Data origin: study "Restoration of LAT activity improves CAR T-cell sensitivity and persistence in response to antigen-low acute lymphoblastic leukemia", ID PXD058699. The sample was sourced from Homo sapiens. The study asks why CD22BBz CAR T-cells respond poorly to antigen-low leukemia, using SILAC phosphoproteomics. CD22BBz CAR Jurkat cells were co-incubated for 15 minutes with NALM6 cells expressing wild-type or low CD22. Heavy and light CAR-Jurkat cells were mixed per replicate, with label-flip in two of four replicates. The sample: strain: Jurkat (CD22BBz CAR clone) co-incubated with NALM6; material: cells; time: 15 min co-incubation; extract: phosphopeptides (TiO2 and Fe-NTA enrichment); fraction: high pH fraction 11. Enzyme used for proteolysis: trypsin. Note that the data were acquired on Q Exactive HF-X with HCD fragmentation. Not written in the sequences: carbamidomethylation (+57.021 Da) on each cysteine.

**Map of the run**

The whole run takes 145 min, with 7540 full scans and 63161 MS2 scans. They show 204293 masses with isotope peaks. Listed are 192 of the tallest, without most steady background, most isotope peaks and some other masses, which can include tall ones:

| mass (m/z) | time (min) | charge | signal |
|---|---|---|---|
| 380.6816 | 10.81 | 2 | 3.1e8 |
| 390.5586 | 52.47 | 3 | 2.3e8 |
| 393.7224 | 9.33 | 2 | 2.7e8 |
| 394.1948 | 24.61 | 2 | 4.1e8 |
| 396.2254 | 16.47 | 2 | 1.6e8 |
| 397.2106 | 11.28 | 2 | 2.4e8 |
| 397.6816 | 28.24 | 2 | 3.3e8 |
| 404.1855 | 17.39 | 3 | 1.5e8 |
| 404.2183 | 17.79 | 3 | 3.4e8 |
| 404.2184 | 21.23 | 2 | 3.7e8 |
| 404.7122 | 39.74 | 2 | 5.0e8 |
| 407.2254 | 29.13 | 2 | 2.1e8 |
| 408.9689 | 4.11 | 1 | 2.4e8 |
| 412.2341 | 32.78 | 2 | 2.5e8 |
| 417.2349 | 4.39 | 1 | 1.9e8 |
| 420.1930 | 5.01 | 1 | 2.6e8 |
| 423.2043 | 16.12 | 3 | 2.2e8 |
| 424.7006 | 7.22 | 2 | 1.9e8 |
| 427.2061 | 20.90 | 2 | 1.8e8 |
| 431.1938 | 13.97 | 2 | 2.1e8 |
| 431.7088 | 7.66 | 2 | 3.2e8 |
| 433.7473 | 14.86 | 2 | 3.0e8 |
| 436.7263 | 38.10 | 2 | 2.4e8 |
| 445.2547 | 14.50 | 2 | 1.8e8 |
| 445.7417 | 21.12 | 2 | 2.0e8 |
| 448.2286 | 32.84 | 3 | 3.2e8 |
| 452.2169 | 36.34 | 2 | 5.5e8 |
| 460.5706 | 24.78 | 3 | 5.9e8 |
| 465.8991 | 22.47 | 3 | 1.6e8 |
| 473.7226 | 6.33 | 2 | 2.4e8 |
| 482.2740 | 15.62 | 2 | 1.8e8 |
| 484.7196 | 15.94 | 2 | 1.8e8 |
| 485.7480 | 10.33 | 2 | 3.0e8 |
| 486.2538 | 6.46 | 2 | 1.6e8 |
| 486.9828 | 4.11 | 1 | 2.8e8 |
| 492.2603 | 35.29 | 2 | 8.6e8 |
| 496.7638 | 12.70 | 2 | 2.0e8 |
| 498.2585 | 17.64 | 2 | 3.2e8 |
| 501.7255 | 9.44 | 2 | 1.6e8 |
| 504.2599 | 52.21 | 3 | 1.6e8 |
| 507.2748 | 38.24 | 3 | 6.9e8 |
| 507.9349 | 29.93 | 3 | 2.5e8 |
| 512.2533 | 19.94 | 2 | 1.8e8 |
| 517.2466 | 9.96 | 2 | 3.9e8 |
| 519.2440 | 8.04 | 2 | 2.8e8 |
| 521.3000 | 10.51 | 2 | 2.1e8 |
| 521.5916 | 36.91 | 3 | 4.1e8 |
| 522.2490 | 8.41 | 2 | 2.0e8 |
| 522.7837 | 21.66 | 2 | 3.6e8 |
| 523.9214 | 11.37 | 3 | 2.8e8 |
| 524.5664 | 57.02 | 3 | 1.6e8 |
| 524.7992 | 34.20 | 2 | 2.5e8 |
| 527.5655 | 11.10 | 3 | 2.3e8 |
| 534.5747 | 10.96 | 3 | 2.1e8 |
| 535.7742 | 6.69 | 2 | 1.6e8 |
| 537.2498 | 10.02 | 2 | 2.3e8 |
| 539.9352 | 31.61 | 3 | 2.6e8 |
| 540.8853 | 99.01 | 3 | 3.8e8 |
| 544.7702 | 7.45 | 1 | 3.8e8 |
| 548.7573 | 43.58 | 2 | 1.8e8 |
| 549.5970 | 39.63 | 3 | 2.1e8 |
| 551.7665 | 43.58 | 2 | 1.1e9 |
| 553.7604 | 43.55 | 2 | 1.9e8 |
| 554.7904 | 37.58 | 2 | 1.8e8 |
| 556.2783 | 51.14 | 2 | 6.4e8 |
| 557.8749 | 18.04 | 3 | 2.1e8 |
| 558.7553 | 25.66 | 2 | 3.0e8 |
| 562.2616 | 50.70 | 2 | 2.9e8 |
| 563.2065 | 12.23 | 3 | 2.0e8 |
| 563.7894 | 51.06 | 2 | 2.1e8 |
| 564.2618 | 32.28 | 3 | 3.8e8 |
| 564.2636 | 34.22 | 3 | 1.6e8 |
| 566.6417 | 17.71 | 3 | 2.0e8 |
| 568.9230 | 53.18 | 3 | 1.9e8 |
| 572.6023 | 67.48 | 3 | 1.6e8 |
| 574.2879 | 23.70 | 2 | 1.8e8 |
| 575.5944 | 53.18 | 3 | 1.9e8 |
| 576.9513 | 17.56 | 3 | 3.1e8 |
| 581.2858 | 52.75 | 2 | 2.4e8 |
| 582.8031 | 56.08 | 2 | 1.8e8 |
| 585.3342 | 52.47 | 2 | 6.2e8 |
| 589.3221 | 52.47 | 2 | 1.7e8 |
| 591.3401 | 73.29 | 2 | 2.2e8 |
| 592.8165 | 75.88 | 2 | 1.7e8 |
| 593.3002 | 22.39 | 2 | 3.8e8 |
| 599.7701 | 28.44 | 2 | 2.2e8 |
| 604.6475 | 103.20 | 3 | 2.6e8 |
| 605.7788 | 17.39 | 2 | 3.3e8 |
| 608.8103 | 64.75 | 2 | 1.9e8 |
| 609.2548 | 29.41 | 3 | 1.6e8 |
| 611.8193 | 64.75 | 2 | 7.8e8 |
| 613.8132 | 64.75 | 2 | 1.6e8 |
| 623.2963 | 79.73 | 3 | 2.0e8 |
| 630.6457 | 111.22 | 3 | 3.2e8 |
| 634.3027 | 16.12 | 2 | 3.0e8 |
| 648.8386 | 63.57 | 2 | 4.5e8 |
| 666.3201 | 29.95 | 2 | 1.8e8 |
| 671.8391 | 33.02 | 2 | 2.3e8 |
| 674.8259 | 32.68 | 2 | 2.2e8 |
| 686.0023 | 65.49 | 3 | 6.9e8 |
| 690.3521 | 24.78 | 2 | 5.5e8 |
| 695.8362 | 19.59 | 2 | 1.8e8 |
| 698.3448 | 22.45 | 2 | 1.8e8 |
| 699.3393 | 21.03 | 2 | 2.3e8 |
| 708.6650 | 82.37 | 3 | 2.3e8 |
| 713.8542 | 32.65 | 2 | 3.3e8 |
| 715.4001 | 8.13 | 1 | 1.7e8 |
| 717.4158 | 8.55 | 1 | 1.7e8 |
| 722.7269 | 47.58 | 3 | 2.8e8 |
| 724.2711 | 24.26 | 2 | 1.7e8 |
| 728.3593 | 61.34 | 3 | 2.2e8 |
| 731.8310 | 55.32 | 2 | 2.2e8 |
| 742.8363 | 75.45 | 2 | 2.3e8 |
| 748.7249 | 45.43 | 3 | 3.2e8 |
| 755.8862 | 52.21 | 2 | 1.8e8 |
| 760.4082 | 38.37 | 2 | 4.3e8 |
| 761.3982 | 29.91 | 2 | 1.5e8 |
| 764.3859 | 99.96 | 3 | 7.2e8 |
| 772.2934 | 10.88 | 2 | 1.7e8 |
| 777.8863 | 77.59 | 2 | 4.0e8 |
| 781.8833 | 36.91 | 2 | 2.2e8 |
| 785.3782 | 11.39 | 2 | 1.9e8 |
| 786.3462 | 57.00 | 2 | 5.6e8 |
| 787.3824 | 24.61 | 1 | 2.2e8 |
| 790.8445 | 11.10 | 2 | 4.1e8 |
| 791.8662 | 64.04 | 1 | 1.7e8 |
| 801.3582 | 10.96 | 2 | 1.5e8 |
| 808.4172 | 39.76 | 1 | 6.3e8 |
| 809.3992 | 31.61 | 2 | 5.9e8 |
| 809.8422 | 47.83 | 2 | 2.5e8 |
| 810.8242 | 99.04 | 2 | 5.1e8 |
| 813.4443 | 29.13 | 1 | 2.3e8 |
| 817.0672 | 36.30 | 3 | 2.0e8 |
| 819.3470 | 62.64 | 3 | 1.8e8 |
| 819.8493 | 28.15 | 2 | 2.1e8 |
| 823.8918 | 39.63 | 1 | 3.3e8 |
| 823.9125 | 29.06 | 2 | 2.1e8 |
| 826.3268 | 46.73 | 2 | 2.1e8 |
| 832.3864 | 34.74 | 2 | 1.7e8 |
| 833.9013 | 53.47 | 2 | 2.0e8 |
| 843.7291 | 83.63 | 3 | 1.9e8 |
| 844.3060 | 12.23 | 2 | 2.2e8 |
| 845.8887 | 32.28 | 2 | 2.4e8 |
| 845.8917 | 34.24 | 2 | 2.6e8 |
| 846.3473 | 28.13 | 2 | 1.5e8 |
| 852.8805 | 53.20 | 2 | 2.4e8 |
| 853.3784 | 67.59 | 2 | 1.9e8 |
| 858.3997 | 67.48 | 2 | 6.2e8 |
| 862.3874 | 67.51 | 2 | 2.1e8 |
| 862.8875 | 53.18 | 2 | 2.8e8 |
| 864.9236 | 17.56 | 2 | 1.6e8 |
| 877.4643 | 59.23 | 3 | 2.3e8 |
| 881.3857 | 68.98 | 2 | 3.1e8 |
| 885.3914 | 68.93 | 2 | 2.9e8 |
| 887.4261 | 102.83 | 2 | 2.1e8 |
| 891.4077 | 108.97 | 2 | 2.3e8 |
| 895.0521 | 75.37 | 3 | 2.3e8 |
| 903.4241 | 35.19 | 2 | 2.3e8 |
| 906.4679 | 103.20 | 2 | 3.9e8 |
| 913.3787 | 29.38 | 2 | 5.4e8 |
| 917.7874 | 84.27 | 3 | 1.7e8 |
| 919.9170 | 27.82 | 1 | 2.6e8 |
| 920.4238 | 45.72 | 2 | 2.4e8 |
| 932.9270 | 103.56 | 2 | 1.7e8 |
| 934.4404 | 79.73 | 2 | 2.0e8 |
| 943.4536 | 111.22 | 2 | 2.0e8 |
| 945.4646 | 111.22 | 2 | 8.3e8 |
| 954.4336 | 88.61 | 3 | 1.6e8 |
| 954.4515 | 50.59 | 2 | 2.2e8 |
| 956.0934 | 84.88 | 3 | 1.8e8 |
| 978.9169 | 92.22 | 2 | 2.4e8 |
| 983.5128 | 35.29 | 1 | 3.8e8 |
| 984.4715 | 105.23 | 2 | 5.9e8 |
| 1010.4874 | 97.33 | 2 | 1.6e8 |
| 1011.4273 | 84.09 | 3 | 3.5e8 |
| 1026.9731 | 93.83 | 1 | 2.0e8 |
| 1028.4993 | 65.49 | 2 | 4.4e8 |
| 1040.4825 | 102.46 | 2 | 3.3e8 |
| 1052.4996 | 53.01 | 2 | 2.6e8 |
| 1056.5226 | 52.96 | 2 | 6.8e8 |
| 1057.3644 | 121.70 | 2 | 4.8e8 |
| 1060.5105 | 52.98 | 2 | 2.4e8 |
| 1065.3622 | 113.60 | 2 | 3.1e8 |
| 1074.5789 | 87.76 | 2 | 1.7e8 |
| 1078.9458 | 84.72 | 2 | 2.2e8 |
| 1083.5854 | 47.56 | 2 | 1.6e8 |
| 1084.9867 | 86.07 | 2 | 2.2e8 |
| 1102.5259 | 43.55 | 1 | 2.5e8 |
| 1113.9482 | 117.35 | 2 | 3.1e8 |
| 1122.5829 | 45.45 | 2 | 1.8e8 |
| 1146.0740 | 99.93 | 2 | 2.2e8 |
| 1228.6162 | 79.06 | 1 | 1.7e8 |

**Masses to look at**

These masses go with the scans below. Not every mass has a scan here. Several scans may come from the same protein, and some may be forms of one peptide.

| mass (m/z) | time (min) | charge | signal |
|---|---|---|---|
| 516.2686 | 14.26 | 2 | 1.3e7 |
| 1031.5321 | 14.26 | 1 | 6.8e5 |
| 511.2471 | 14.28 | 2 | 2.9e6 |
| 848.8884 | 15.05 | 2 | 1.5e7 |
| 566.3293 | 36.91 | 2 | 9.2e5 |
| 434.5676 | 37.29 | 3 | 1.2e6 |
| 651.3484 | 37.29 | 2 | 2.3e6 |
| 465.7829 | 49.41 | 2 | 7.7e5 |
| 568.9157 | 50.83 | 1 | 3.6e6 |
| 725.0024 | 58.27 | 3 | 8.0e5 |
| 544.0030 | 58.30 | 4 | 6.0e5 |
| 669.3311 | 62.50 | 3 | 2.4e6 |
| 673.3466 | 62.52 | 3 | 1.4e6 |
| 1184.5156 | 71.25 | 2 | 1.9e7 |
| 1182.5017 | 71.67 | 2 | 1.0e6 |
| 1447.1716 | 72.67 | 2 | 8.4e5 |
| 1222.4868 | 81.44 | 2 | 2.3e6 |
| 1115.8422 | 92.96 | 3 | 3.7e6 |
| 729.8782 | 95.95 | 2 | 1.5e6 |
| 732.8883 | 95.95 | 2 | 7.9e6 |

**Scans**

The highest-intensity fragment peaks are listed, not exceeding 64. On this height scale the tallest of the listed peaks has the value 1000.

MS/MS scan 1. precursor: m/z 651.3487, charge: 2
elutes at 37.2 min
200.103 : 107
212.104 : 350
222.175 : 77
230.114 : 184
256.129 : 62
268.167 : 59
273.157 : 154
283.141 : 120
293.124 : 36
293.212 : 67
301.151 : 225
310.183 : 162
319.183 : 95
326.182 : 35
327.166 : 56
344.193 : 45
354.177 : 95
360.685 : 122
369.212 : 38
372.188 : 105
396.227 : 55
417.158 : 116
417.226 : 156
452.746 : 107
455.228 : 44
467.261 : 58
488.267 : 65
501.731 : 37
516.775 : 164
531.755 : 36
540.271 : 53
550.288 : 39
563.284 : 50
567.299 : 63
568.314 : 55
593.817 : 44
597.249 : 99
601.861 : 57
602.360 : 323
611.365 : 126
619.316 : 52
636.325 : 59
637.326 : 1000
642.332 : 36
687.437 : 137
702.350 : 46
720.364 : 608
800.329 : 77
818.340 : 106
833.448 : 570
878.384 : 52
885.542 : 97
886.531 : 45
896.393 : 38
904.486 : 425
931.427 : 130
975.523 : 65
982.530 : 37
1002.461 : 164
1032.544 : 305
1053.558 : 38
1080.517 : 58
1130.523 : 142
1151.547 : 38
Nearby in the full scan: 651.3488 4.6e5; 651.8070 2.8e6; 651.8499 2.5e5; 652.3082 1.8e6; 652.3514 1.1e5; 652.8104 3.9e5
Top hit: SR[Label:13C(6)]S[Phospho]PTPPSIAAK[Label:2H(4)], 0.60 / S[Phospho]R[Label:13C(6)]SPTPPSIAAK[Label:2H(4)], 0.15
Explained peaks for the first candidate: 222.175 is y_2 | 293.212 is y_3 | 319.183 is b_3-H3PO4 | 417.158 is b_3 | 531.755 is b_10-H2O++ | 597.249 is b_5-H2O | 602.360 is parent-H3PO4++ | 642.332 is parent-H2O++ | 687.437 is y_7 | 878.384 is b_8-H2O | 885.542 is y_9 | 896.393 is b_8 | 982.530 is b_10-H3PO4 | 1053.558 is b_11-H3PO4 | 1080.517 is b_10 | 1151.547 is b_11

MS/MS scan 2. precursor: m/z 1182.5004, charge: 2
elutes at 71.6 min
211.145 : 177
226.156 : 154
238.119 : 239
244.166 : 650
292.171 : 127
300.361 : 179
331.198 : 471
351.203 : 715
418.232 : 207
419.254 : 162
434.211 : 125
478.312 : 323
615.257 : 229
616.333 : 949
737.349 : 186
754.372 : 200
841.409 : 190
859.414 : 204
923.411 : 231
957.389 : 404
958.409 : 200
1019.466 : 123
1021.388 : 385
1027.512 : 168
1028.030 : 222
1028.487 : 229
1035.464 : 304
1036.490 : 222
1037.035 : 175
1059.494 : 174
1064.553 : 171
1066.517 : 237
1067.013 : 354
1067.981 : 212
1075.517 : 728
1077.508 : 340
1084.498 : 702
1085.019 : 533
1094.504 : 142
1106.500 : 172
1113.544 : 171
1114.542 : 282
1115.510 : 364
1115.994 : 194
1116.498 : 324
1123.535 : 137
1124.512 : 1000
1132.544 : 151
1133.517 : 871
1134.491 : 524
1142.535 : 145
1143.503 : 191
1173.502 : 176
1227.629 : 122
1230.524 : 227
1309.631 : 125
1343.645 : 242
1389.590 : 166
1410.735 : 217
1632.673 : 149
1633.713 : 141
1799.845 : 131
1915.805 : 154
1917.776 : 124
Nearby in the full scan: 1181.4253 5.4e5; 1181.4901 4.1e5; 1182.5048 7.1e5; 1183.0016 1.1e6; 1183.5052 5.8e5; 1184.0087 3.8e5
Top hit: LPAS[Phospho]PSGSEDLSSVSSS[Phospho]PTSSPK, 0.75 / LPAS[Phospho]PSGSEDLSSVSS[Phospho]SPTSSPK, 0.05
Explained peaks for the first candidate: 211.145 is b_2 | 226.156 is y_2-H2O | 244.166 is y_2 | 331.198 is y_3 | 351.203 is b_4-H3PO4 | 418.232 is y_4 | 615.257 is b_6-H2O | 616.333 is y_6 | 859.414 is y_9-H3PO4 | 923.411 is b_10-H3PO4 | 957.389 is y_9 | 958.409 is y_19++ | 1021.388 is b_10 | 1036.490 is b_11-H3PO4 | 1123.535 is b_12-H3PO4 | 1132.544 is y_12-H3PO4 | 1133.517 is parent-H3PO4++ | 1134.491 is b_11 | 1143.503 is y_11 | 1173.502 is parent-H2O++ | 1230.524 is y_12 | 1309.631 is b_14-H3PO4 | 1389.590 is b_14-H2O | 1915.805 is y_19

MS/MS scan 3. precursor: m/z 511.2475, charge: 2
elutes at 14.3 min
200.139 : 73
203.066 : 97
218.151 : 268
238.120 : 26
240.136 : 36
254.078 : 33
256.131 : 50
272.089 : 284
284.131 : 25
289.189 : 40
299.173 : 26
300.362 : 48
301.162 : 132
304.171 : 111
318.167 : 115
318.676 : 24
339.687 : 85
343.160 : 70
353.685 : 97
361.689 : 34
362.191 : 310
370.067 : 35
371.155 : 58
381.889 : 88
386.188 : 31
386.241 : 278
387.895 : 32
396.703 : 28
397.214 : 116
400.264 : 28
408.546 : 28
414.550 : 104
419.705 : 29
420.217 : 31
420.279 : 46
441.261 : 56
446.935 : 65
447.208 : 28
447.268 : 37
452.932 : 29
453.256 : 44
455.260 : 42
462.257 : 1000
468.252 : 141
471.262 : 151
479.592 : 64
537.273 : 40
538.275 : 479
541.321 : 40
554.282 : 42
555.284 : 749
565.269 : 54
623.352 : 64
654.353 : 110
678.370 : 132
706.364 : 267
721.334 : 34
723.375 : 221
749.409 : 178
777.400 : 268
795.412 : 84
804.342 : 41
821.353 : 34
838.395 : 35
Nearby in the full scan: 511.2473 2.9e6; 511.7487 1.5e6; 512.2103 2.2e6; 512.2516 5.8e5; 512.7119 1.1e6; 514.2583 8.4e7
Top hit: GSRPAS[Phospho]PAAK, 0.99
Explained peaks: 200.139 is y_2-H2O | 218.151 is y_2 | 240.136 is int(PAA) | 289.189 is y_3 | 301.162 is b_3 | 318.167 is b_7-H3PO4++ | 353.685 is b_8-H3PO4++ | 386.241 is y_4 | 455.260 is y_5-H3PO4 | 462.257 is parent-H3PO4++ | 538.275 is b_6-H3PO4 | 623.352 is y_7-H3PO4 | 706.364 is b_8-H3PO4 | 721.334 is y_7 | 777.400 is b_9-H3PO4 | 804.342 is b_8

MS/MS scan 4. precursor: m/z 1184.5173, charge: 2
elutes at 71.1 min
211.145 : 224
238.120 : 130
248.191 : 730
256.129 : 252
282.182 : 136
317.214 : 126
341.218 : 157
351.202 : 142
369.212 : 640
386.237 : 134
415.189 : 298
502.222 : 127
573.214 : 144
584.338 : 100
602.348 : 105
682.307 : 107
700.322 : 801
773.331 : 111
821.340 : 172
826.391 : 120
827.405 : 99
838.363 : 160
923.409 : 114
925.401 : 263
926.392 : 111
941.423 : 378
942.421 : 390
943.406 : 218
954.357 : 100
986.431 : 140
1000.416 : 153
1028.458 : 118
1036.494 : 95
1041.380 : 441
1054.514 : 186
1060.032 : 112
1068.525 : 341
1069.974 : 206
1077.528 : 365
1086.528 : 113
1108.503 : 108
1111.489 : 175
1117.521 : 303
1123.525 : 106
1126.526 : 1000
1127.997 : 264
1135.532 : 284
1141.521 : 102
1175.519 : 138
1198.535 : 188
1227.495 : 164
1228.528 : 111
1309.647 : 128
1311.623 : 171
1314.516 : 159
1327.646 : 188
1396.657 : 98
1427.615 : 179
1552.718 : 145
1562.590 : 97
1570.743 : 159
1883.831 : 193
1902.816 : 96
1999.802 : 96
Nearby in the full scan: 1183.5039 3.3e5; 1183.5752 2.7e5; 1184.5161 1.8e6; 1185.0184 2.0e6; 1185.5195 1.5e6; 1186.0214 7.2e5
Top hit: LPASPSGSEDLSSVSSS[Phospho]PTSS[Phospho]PK[Label:2H(4)], 0.90 / LPASPSGSEDLSSVSS[Phospho]SPTSS[Phospho]PK[Label:2H(4)], 0.05
Explained peaks for the first candidate: 211.145 is b_2 | 238.120 is int(PAS-H2O) | 248.191 is y_2 | 256.129 is int(PAS) | 282.182 is b_3 | 317.214 is y_3-H3PO4 | 341.218 is a_4 | 351.202 is b_4-H2O | 369.212 is b_4 | 415.189 is y_3 | 502.222 is y_4 | 573.214 is int(PSGSED) | 602.348 is y_6-H3PO4 | 682.307 is y_6-H2O | 700.322 is y_6 | 826.391 is b_9 | 923.409 is b_10-H2O | 941.423 is b_10 | 942.421 is b_10 isotope | 943.406 is y_9-H3PO4 | 954.357 is y_8 | 1000.416 is y_19++ | 1036.494 is b_11-H2O | 1041.380 is y_9 | 1054.514 is b_11 | 1123.525 is b_12-H2O | 1135.532 is parent-H3PO4++ | 1141.521 is b_12 | 1175.519 is parent-H2O++ | 1227.495 is y_11 | 1309.647 is b_14-H2O | 1314.516 is y_12 | 1327.646 is b_14 | 1396.657 is b_15-H2O | 1427.615 is y_13 | 1570.743 is b_17-H3PO4 | 1999.802 is y_19

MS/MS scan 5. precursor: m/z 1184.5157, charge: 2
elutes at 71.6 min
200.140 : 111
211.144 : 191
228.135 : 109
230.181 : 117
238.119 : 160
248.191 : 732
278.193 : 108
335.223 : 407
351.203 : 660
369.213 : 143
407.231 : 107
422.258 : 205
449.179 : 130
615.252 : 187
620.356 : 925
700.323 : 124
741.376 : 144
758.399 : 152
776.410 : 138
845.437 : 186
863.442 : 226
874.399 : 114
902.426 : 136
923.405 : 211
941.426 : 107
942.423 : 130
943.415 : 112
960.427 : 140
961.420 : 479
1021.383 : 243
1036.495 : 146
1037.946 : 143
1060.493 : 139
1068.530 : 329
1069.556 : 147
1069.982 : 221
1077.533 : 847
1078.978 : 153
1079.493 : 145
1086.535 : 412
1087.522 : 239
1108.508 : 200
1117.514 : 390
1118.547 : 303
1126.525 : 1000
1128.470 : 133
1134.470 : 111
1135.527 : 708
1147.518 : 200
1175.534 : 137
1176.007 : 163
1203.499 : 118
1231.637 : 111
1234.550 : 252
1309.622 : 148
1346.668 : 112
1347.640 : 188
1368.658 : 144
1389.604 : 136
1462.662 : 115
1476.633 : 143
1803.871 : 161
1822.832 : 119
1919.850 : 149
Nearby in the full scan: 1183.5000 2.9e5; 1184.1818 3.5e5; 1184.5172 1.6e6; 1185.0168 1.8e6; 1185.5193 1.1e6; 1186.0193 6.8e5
Top hit: LPAS[Phospho]PSGSEDLSSVSSS[Phospho]PTSSPK[Label:2H(4)], 0.90
Explained peaks: 211.144 is b_2 | 230.181 is y_2-H2O | 248.191 is y_2 | 335.223 is y_3 | 351.203 is b_4-H3PO4 | 422.258 is y_4 | 449.179 is b_4 | 615.252 is b_6-H2O | 620.356 is y_6 | 776.410 is y_8-H3PO4 | 863.442 is y_9-H3PO4 | 874.399 is y_8 | 923.405 is b_10-H3PO4 | 943.415 is y_9-H2O | 960.427 is y_19++ | 961.420 is y_9 | 1021.383 is b_10 | 1036.495 is b_11-H3PO4 | 1060.493 is y_10 | 1078.978 is y_22-H3PO4++ | 1134.470 is b_11 | 1135.527 is parent-H3PO4++ | 1147.518 is y_11 | 1176.007 is parent-NH3++ | 1203.499 is b_12-H2O | 1234.550 is y_12 | 1309.622 is b_14-H3PO4 | 1347.640 is y_13 | 1389.604 is b_14-H2O | 1462.662 is y_14 | 1476.633 is b_15-H2O | 1919.850 is y_19

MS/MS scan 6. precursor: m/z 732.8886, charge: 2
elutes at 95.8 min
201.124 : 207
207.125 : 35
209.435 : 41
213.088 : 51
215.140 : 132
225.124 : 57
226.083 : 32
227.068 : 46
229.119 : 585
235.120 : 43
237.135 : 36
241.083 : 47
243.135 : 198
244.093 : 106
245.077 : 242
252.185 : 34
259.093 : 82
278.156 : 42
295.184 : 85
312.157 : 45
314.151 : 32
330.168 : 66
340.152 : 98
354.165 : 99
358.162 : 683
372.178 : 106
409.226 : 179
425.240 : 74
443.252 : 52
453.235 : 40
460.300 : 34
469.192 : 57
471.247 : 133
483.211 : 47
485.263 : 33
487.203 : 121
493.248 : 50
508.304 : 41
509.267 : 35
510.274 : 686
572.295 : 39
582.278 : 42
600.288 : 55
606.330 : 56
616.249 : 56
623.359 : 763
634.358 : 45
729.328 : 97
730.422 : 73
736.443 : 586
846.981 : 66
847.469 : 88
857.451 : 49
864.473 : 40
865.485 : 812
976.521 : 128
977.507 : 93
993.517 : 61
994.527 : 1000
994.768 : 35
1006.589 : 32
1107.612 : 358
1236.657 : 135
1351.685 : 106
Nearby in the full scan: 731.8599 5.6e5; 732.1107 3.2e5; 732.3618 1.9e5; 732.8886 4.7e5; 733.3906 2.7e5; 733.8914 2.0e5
Top hit: LDELEELLTNNR[Label:13C(6)], 0.99
Explained peaks: 201.124 is a_2 | 215.140 is int(LT) | 225.124 is int(EL-H2O) | 227.068 is int(DE-H2O) | 229.119 is b_2 | 241.083 is int(EE-H2O) | 243.135 is int(EL) | 245.077 is int(DE) | 259.093 is int(EE) | 278.156 is y_2-NH3 | 295.184 is y_2 | 330.168 is a_3 | 340.152 is b_3-H2O | 354.165 is int(ELE-H2O) | 358.162 is b_3 | 372.178 is int(ELE) | 409.226 is y_3 | 443.252 is a_4 | 453.235 is b_4-H2O | 471.247 is b_4 | 485.263 is int(LEEL) | 487.203 is int(DELE) | 493.248 is y_4-NH3 | 510.274 is y_4 | 572.295 is a_5 | 582.278 is b_5-H2O | 600.288 is b_5 | 606.330 is y_5-NH3 | 623.359 is y_5 | 729.328 is b_6 | 736.443 is y_6 | 847.469 is y_7-H2O | 865.485 is y_7 | 976.521 is y_8-H2O | 977.507 is y_8-NH3 | 994.527 is y_8 | 1107.612 is y_9 | 1236.657 is y_10 | 1351.685 is y_11

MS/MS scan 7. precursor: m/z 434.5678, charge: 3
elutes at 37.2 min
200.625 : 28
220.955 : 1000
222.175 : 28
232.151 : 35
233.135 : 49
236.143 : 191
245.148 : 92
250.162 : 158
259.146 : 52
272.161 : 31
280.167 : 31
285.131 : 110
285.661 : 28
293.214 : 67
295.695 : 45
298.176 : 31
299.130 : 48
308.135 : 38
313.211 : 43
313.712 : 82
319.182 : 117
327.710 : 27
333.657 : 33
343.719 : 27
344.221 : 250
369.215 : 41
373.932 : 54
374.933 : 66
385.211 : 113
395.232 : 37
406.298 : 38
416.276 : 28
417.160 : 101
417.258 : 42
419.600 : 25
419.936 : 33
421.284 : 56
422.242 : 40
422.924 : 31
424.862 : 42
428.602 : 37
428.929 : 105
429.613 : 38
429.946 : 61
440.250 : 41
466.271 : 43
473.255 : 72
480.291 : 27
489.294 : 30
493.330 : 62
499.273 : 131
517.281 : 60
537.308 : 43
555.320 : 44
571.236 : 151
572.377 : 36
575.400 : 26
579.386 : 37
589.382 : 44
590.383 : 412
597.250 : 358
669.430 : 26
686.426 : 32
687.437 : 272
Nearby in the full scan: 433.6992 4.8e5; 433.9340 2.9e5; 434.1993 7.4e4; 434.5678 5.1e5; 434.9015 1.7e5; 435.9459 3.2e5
Top hit: SR[Label:13C(6)]S[Phospho]PTPPSIAAK[Label:2H(4)], 0.98
Explained peaks: 222.175 is y_2 | 232.151 is b_2-H2O | 233.135 is b_2-NH3 | 250.162 is b_2 | 259.146 is b_5-H3PO4++ | 272.161 is int(SIA) | 280.167 is int(PSI-H2O) | 293.214 is y_3 | 295.695 is y_6++ | 298.176 is int(PSI) | 299.130 is b_5-H2O++ | 308.135 is b_5++ | 319.182 is b_3-H3PO4 | 344.221 is y_7++ | 369.215 is int(PSIA) | 395.232 is int(PPSI) | 406.298 is y_4 | 417.160 is b_3 | 440.250 is int(PSIAA) | 493.330 is y_5 | 517.281 is b_5-H3PO4 | 537.308 is int(PPSIAA) | 572.377 is y_6-H2O | 590.383 is y_6 | 597.250 is b_5-H2O | 669.430 is y_7-H2O | 687.437 is y_7

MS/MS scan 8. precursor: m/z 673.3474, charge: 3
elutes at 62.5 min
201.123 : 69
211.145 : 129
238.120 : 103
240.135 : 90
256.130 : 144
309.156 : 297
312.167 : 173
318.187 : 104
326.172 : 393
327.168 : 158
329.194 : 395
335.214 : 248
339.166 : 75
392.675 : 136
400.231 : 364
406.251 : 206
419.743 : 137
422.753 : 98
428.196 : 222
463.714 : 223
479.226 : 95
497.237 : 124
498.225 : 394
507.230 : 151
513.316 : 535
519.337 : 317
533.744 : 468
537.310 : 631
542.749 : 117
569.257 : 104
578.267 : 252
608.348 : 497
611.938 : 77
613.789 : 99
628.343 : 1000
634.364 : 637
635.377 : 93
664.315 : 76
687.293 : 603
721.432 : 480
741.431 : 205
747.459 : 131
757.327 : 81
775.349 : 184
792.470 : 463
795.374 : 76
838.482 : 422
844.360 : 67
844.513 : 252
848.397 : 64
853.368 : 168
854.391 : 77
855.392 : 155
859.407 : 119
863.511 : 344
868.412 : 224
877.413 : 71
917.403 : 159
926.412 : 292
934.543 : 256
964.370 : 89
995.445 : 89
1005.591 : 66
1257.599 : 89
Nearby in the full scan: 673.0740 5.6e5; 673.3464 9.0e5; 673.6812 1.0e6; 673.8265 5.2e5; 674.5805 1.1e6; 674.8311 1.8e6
Top hit: R[Label:13C(6)]SGAS[Phospho]AAPAASAAAALAPSATR[Label:13C(6)], 0.70 / R[Label:13C(6)]S[Phospho]GASAAPAASAAAALAPSATR[Label:13C(6)], 0.30
Explained peaks for the first candidate: 238.120 is int(APS-H2O) | 240.135 is int(AAP) | 256.130 is int(APS) | 327.168 is int(PAAS) | 335.214 is y_3-H2O | 392.675 is b_8++ | 428.196 is b_9++ | 463.714 is b_10++ | 498.225 is b_11-H2O++ | 507.230 is b_11++ | 533.744 is b_12-H2O++ | 537.310 is y_5 | 542.749 is b_12++ | 569.257 is b_13-H2O++ | 578.267 is b_13++ | 608.348 is y_6 | 613.789 is b_14++ | 687.293 is b_7 | 721.432 is y_7 | 792.470 is y_8 | 855.392 is b_9 | 863.511 is y_9 | 934.543 is y_10 | 995.445 is b_11-H2O | 1005.591 is y_11

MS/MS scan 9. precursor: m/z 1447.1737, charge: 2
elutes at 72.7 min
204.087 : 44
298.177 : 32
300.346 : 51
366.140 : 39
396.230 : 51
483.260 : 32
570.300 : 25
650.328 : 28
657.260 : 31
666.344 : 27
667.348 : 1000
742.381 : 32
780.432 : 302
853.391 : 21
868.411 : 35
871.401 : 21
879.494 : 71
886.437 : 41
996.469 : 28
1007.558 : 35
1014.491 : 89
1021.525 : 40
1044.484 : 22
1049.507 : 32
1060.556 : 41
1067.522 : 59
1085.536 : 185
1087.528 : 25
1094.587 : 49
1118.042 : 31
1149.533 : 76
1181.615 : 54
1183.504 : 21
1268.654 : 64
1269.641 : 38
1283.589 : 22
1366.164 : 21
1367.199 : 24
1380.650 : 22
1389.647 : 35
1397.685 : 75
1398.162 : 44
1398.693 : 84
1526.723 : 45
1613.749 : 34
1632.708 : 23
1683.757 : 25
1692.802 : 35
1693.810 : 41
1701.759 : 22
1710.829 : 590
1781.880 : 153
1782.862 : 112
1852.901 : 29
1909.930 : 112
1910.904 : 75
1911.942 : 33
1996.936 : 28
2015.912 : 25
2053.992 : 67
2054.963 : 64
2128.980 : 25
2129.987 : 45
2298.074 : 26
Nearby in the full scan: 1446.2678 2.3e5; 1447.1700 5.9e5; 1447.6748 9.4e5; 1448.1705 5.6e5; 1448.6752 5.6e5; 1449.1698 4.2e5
Top hit: ITT[Phospho]LSPM[Oxidation]GSGAAPSEESSSQVLPSSSQR[Label:13C(6)], 0.50 / ITTLS[Phospho]PM[Oxidation]GSGAAPSEESSSQVLPSSSQR[Label:13C(6)], 0.30 / IT[Phospho]TLSPM[Oxidation]GSGAAPSEESSSQVLPSSSQR[Label:13C(6)], 0.20
Explained peaks for the first candidate: 298.177 is b_3-H3PO4 | 396.230 is y_3 | 483.260 is y_4 | 570.300 is y_5 | 650.328 is y_6-NH3 | 667.348 is y_6 | 742.381 is b_7-H3PO4 | 780.432 is y_7 | 879.494 is y_8 | 886.437 is b_9-H3PO4 | 1007.558 is y_9 | 1014.491 is b_11-H3PO4 | 1085.536 is b_12-H3PO4 | 1094.587 is y_10 | 1149.533 is y_23++ | 1181.615 is y_11 | 1183.504 is b_12 | 1268.654 is y_12 | 1380.650 is y_13-NH3 | 1397.685 is y_13 | 1398.162 is parent-H3PO4++ | 1398.693 is y_13 isotope | 1526.723 is y_14 | 1613.749 is y_15 | 1692.802 is y_16-H2O | 1693.810 is y_16-NH3 | 1701.759 is b_18-H3PO4 | 1710.829 is y_16 | 1781.880 is y_17 | 1852.901 is y_18 | 1909.930 is y_19 | 1996.936 is y_20 | 2015.912 is b_21-H3PO4 | 2053.992 is y_21 | 2128.980 is b_22-H3PO4 | 2129.987 is b_22-H3PO4 isotope | 2298.074 is y_23

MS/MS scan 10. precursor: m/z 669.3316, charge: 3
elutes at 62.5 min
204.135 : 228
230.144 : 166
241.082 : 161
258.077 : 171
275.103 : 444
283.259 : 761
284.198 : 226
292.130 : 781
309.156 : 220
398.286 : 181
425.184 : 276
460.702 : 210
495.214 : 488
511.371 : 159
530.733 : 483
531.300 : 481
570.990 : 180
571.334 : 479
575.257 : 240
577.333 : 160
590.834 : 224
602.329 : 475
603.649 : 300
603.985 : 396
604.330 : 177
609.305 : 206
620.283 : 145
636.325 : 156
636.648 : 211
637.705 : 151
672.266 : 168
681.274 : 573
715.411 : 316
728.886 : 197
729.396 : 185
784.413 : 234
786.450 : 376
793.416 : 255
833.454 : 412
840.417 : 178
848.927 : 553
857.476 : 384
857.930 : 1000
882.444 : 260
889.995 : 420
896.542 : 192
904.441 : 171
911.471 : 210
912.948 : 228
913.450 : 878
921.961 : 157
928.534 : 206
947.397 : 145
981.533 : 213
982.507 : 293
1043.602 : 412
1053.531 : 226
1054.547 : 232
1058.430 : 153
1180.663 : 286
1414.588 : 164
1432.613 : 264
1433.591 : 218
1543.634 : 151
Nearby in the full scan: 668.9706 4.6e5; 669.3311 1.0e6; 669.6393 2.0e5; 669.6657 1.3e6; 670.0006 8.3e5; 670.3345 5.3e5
Top hit: RSGAS[Phospho]AAPAASAAAALAPSATR, 0.65 / RS[Phospho]GASAAPAASAAAALAPSATR, 0.25
Explained peaks for the first candidate: 425.184 is b_9++ | 460.702 is b_10++ | 495.214 is b_11-H2O++ | 530.733 is b_12-H2O++ | 575.257 is b_13++ | 602.329 is y_6 | 681.274 is b_7 | 715.411 is y_7 | 786.450 is y_8 | 857.476 is y_9 | 928.534 is y_10

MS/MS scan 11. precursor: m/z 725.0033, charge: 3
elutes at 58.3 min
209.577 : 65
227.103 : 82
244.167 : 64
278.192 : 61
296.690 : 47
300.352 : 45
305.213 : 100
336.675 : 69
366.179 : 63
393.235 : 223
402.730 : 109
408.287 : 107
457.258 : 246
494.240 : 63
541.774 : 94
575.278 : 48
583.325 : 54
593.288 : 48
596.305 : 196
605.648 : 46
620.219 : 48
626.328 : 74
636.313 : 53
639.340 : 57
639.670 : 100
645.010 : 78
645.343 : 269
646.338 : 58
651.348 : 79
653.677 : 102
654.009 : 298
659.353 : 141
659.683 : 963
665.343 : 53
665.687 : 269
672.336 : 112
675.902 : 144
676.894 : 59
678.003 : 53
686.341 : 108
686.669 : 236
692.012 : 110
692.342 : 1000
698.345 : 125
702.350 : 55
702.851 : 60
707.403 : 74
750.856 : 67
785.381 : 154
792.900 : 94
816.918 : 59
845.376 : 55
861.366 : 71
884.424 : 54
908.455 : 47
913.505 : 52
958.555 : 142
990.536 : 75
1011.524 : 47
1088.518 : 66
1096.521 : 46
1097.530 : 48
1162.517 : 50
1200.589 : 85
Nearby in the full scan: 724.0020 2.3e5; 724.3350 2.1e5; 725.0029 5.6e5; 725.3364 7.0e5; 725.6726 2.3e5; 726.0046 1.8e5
Top hit: R[Label:13C(6)]R[Label:13C(6)]T[Phospho]PS[Phospho]PDYDFYYR[Label:13C(6)]PR[Label:13C(6)], 0.85
Explained peaks: 278.192 is y_2 | 336.675 is b_5-H3PO4++ | 408.287 is b_3-H3PO4 | 457.258 is y_6++ | 596.305 is y_8++ | 672.336 is b_5-H3PO4 | 692.342 is parent-H3PO4+++ | 702.350 is y_10++ | 702.851 is y_10++ isotope | 785.381 is y_12-H3PO4++ | 884.424 is b_7-H3PO4 | 913.505 is y_6 | 1011.524 is y_7-NH3 | 1162.517 is b_9-H3PO4

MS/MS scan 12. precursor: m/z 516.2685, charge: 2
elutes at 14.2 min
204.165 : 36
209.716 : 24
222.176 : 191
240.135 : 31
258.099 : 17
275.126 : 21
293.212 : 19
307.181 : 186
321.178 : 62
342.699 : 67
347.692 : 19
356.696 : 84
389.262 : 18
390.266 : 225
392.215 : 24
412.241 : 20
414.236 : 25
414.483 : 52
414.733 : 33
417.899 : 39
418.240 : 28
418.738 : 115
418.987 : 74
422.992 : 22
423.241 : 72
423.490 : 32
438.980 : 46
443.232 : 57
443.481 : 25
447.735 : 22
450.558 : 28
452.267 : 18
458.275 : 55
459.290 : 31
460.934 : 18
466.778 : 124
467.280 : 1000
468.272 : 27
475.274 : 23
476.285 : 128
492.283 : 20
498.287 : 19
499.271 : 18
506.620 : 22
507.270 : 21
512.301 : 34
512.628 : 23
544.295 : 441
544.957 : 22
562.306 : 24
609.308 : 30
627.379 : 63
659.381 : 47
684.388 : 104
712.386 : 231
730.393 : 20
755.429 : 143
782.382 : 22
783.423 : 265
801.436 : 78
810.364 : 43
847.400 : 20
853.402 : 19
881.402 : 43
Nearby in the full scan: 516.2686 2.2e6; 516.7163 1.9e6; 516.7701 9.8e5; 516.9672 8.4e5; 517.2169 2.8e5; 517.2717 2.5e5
Top hit: GSR[Label:13C(6)]PAS[Phospho]PAAK[Label:2H(4)], 0.99
Explained peaks: 204.165 is y_2-H2O | 222.176 is y_2 | 240.135 is int(PAA) | 293.212 is y_3 | 307.181 is b_3 | 321.178 is b_7-H3PO4++ | 356.696 is b_8-H3PO4++ | 390.266 is y_4 | 392.215 is b_9-H3PO4++ | 459.290 is y_5-H3PO4 | 467.280 is parent-H3PO4++ | 475.274 is b_5 | 507.270 is parent-H2O++ | 544.295 is b_6-H3PO4 | 627.379 is y_7-H3PO4 | 712.386 is b_8-H3PO4 | 783.423 is b_9-H3PO4 | 810.364 is b_8 | 853.402 is a_9 | 881.402 is b_9

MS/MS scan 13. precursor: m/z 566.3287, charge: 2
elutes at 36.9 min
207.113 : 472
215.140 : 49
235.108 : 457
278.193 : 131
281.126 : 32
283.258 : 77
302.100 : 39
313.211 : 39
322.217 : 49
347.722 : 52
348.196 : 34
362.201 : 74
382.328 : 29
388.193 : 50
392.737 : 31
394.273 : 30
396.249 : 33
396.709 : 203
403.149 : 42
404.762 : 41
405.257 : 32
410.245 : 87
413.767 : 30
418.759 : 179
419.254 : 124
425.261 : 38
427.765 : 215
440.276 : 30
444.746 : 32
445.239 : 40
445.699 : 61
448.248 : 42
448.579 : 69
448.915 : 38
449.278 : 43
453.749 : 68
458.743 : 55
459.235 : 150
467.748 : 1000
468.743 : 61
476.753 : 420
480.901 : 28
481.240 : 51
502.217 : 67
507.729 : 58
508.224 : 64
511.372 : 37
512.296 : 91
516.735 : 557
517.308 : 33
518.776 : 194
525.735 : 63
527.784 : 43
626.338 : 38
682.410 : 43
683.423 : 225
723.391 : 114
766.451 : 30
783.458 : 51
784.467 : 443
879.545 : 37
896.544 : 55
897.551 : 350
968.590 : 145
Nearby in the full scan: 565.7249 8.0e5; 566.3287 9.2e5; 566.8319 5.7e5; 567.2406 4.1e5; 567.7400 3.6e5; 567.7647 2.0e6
Top hit: YALTGDEVK[Label:2H(4)]K[Label:2H(4)], 0.99
Explained peaks: 207.113 is a_2 | 235.108 is b_2 | 283.258 is y_2 | 302.100 is int(GDE) | 348.196 is b_3 | 382.328 is y_3 | 392.737 is y_7++ | 403.149 is int(TGDE) | 440.276 is y_8-H2O++ | 449.278 is y_8++ | 511.372 is y_4 | 683.423 is y_6 | 766.451 is y_7-H2O | 784.467 is y_7 | 879.545 is y_8-H2O | 897.551 is y_8 | 968.590 is y_9

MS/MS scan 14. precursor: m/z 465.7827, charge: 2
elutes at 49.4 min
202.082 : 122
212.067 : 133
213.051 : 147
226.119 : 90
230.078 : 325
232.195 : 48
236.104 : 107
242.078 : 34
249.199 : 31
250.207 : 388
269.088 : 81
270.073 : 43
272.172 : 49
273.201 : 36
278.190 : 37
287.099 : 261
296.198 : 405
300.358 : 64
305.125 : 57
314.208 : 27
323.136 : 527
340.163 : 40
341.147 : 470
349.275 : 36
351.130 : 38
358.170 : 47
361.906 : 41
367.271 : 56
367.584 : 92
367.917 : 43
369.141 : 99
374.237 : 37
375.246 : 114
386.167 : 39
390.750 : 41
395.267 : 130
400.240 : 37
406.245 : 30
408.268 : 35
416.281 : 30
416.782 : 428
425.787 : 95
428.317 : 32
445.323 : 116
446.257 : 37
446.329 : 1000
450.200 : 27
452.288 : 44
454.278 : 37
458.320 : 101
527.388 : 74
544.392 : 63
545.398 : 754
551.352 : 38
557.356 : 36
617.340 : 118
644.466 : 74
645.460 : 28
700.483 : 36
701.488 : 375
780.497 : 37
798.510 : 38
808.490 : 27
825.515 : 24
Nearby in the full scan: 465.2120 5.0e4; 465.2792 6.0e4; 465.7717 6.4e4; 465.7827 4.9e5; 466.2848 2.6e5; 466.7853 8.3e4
Top hit: DNGVVPVVK[Label:2H(4)], 0.99
Explained peaks: 202.082 is a_2 | 212.067 is b_2-H2O | 213.051 is b_2-NH3 | 230.078 is b_2 | 232.195 is y_2-H2O | 250.207 is y_2 | 269.088 is b_3-H2O | 270.073 is b_3-NH3 | 273.201 is y_5++ | 287.099 is b_3 | 296.198 is int(VVP) | 349.275 is y_3 | 369.141 is b_4-NH3 | 386.167 is b_4 | 395.267 is int(VVPV) | 408.268 is y_8++ | 428.317 is y_4-H2O | 446.329 is y_4 | 545.398 is y_5 | 644.466 is y_6 | 701.488 is y_7 | 798.510 is y_8-NH3

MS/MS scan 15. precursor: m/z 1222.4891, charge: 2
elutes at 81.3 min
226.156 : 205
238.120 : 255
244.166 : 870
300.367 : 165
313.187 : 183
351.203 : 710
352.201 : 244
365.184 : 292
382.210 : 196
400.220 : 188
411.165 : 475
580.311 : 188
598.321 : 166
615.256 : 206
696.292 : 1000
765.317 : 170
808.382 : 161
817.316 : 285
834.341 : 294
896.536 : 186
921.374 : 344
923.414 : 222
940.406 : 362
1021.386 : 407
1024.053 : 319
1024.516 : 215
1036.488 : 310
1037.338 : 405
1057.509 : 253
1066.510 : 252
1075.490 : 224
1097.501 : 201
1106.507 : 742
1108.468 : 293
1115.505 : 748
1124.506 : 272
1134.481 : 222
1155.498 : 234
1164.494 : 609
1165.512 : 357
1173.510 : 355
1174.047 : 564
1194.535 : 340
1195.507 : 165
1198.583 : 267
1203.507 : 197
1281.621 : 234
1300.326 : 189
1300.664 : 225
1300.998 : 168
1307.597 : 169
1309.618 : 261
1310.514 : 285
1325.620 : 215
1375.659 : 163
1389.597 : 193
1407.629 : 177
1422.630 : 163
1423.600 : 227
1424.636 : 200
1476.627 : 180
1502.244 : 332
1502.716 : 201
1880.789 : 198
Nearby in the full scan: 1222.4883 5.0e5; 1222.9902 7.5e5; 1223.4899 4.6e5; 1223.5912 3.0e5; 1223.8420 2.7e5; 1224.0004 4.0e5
Top hit: LPAS[Phospho]PSGSEDLSSVSSS[Phospho]PTSS[Phospho]PK, 0.50 / LPAS[Phospho]PSGSEDLSS[Phospho]VSSSPTSS[Phospho]PK, 0.15 / LPAS[Phospho]PSGSEDLSSVS[Phospho]SSPTSS[Phospho]PK, 0.15 / LPAS[Phospho]PSGSEDLSSVSS[Phospho]SPTSS[Phospho]PK, 0.10
Explained peaks for the first candidate: 226.156 is y_2-H2O | 244.166 is y_2 | 313.187 is y_3-H3PO4 | 351.203 is b_4-H3PO4 | 400.220 is y_4-H3PO4 | 411.165 is y_3 | 598.321 is y_6-H3PO4 | 615.256 is b_6-H2O | 696.292 is y_6 | 765.317 is y_7-H3PO4 | 808.382 is b_9-H3PO4 | 834.341 is y_15++ | 923.414 is b_10-H3PO4 | 1021.386 is b_10 | 1036.488 is b_11-H3PO4 | 1134.481 is b_11 | 1173.510 is parent-H3PO4++ | 1203.507 is b_12-H2O | 1309.618 is b_14-H3PO4 | 1310.514 is y_12 | 1325.620 is y_13-H3PO4 | 1389.597 is b_14-H2O | 1407.629 is b_14 | 1423.600 is y_13 | 1476.627 is b_15-H2O

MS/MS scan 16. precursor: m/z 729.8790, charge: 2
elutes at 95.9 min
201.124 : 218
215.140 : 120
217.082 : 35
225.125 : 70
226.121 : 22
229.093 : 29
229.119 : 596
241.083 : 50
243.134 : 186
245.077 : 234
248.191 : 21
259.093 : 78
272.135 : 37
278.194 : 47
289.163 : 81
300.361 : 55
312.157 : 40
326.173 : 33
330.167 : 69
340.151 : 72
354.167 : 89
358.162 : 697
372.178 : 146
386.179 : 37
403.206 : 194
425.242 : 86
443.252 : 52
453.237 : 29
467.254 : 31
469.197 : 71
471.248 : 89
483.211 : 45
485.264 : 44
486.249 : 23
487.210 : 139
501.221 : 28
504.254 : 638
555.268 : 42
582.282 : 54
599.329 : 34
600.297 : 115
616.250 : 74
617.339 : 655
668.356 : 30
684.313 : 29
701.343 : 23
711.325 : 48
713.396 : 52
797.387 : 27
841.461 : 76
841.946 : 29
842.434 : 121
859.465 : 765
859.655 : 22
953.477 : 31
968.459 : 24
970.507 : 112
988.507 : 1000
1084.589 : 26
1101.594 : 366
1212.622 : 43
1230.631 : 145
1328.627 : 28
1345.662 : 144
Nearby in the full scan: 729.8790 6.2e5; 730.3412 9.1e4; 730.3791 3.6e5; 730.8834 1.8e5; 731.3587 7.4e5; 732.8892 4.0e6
Compared with scan 6, the neutral mass is about 6.02 Da lighter. The peaks in common include scan 6's b_2, b_3 and b_4. Shifted by that mass: that scan's y_2 to 289.163, y_3 to 403.206, y_4 to 504.254, y_5 to 617.339, y_7 to 859.465.
Top hit: LDELEELLTNNR, 0.99
Explained peaks: 201.124 is a_2 | 215.140 is int(LT) | 217.082 is int(DE-CO) | 225.125 is int(EL-H2O) | 229.093 is int(NN) | 229.119 is b_2 | 241.083 is int(EE-H2O) | 243.134 is int(EL) | 245.077 is int(DE) | 259.093 is int(EE) | 272.135 is y_2-NH3 | 289.163 is y_2 | 330.167 is a_3 | 340.151 is b_3-H2O | 354.167 is int(ELE-H2O) | 358.162 is b_3 | 372.178 is int(ELE) | 386.179 is y_3-NH3 | 403.206 is y_3 | 443.252 is a_4 | 453.237 is b_4-H2O | 471.248 is b_4 | 485.264 is int(LEEL) | 501.221 is int(ELEE) | 504.254 is y_4 | 582.282 is b_5-H2O | 599.329 is y_5-H2O | 617.339 is y_5 | 711.325 is b_6-H2O | 713.396 is y_6-NH3 | 841.461 is y_7-H2O | 842.434 is y_7-NH3 | 859.465 is y_7 | 970.507 is y_8-H2O | 988.507 is y_8 | 1101.594 is y_9 | 1212.622 is y_10-H2O | 1230.631 is y_10 | 1328.627 is y_11-NH3 | 1345.662 is y_11

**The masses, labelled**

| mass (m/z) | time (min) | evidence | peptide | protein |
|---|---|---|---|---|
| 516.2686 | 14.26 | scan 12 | GSR[Label:13C(6)]PAS[Phospho]PAAK[Label:2H(4)] | KANSL3 |
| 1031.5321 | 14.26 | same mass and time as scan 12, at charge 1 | GSR[Label:13C(6)]PAS[Phospho]PAAK[Label:2H(4)] | KANSL3 |
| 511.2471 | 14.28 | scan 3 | GSRPAS[Phospho]PAAK | KANSL3 |
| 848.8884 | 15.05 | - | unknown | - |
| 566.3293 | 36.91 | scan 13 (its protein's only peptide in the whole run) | YALTGDEVK[Label:2H(4)]K[Label:2H(4)] | RPS4X (or a close relative) (rests on one peptide) |
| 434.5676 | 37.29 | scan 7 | SR[Label:13C(6)]S[Phospho]PTPPSIAAK[Label:2H(4)] | TTN |
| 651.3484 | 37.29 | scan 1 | SR[Label:13C(6)]S[Phospho]PTPPSIAAK[Label:2H(4)] (uncertain) | TTN, if the peptide is right |
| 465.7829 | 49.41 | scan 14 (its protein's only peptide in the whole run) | DNGVVPVVK[Label:2H(4)] | LARS1 (rests on one peptide) |
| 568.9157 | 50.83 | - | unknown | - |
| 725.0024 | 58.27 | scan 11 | R[Label:13C(6)]R[Label:13C(6)]T[Phospho]PS[Phospho]PDYDFYYR[Label:13C(6)]PR[Label:13C(6)] | TTN |
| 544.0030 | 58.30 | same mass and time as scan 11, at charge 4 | R[Label:13C(6)]R[Label:13C(6)]T[Phospho]PS[Phospho]PDYDFYYR[Label:13C(6)]PR[Label:13C(6)] | TTN |
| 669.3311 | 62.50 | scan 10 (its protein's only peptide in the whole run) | RSGAS[Phospho]AAPAASAAAALAPSATR (site uncertain) | CENPV (rests on one peptide) |
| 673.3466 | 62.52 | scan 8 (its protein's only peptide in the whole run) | R[Label:13C(6)]SGAS[Phospho]AAPAASAAAALAPSATR[Label:13C(6)] (site uncertain) | CENPV (rests on one peptide) |
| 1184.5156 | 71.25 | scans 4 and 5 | LPAS[Phospho]PSGSEDLSSVSSS[Phospho]PTSSPK[Label:2H(4)] | KANSL3 |
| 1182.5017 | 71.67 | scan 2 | LPAS[Phospho]PSGSEDLSSVSSS[Phospho]PTSSPK (site uncertain) | KANSL3 |
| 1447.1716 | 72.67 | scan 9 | ITT[Phospho]LSPM[Oxidation]GSGAAPSEESSSQVLPSSSQR[Label:13C(6)] (site uncertain) | KANSL3 |
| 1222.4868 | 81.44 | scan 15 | LPAS[Phospho]PSGSEDLSSVSSS[Phospho]PTSS[Phospho]PK (site uncertain) | KANSL3 |
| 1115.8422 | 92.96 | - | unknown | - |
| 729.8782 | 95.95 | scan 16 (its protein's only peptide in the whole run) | LDELEELLTNNR | NDUFS2 (rests on one peptide) |
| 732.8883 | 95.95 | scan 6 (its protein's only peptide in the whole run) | LDELEELLTNNR[Label:13C(6)] | NDUFS2 (rests on one peptide) |

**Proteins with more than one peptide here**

- Scans 2, 3, 4, 5, 9, 12 and 15: 3 peptides of KAT8 regulatory NSL complex subunit 3 (KANSL3, Q9P2N6). These scans cover residues 510-542 and 872-899 of its 904 residues.
- Scans 7 and 11: 2 peptides of Titin (TTN, Q8WZ42). These scans cover residues 263-274 and 32996-33010 of its 34350 residues. Scan 1 may belong here too.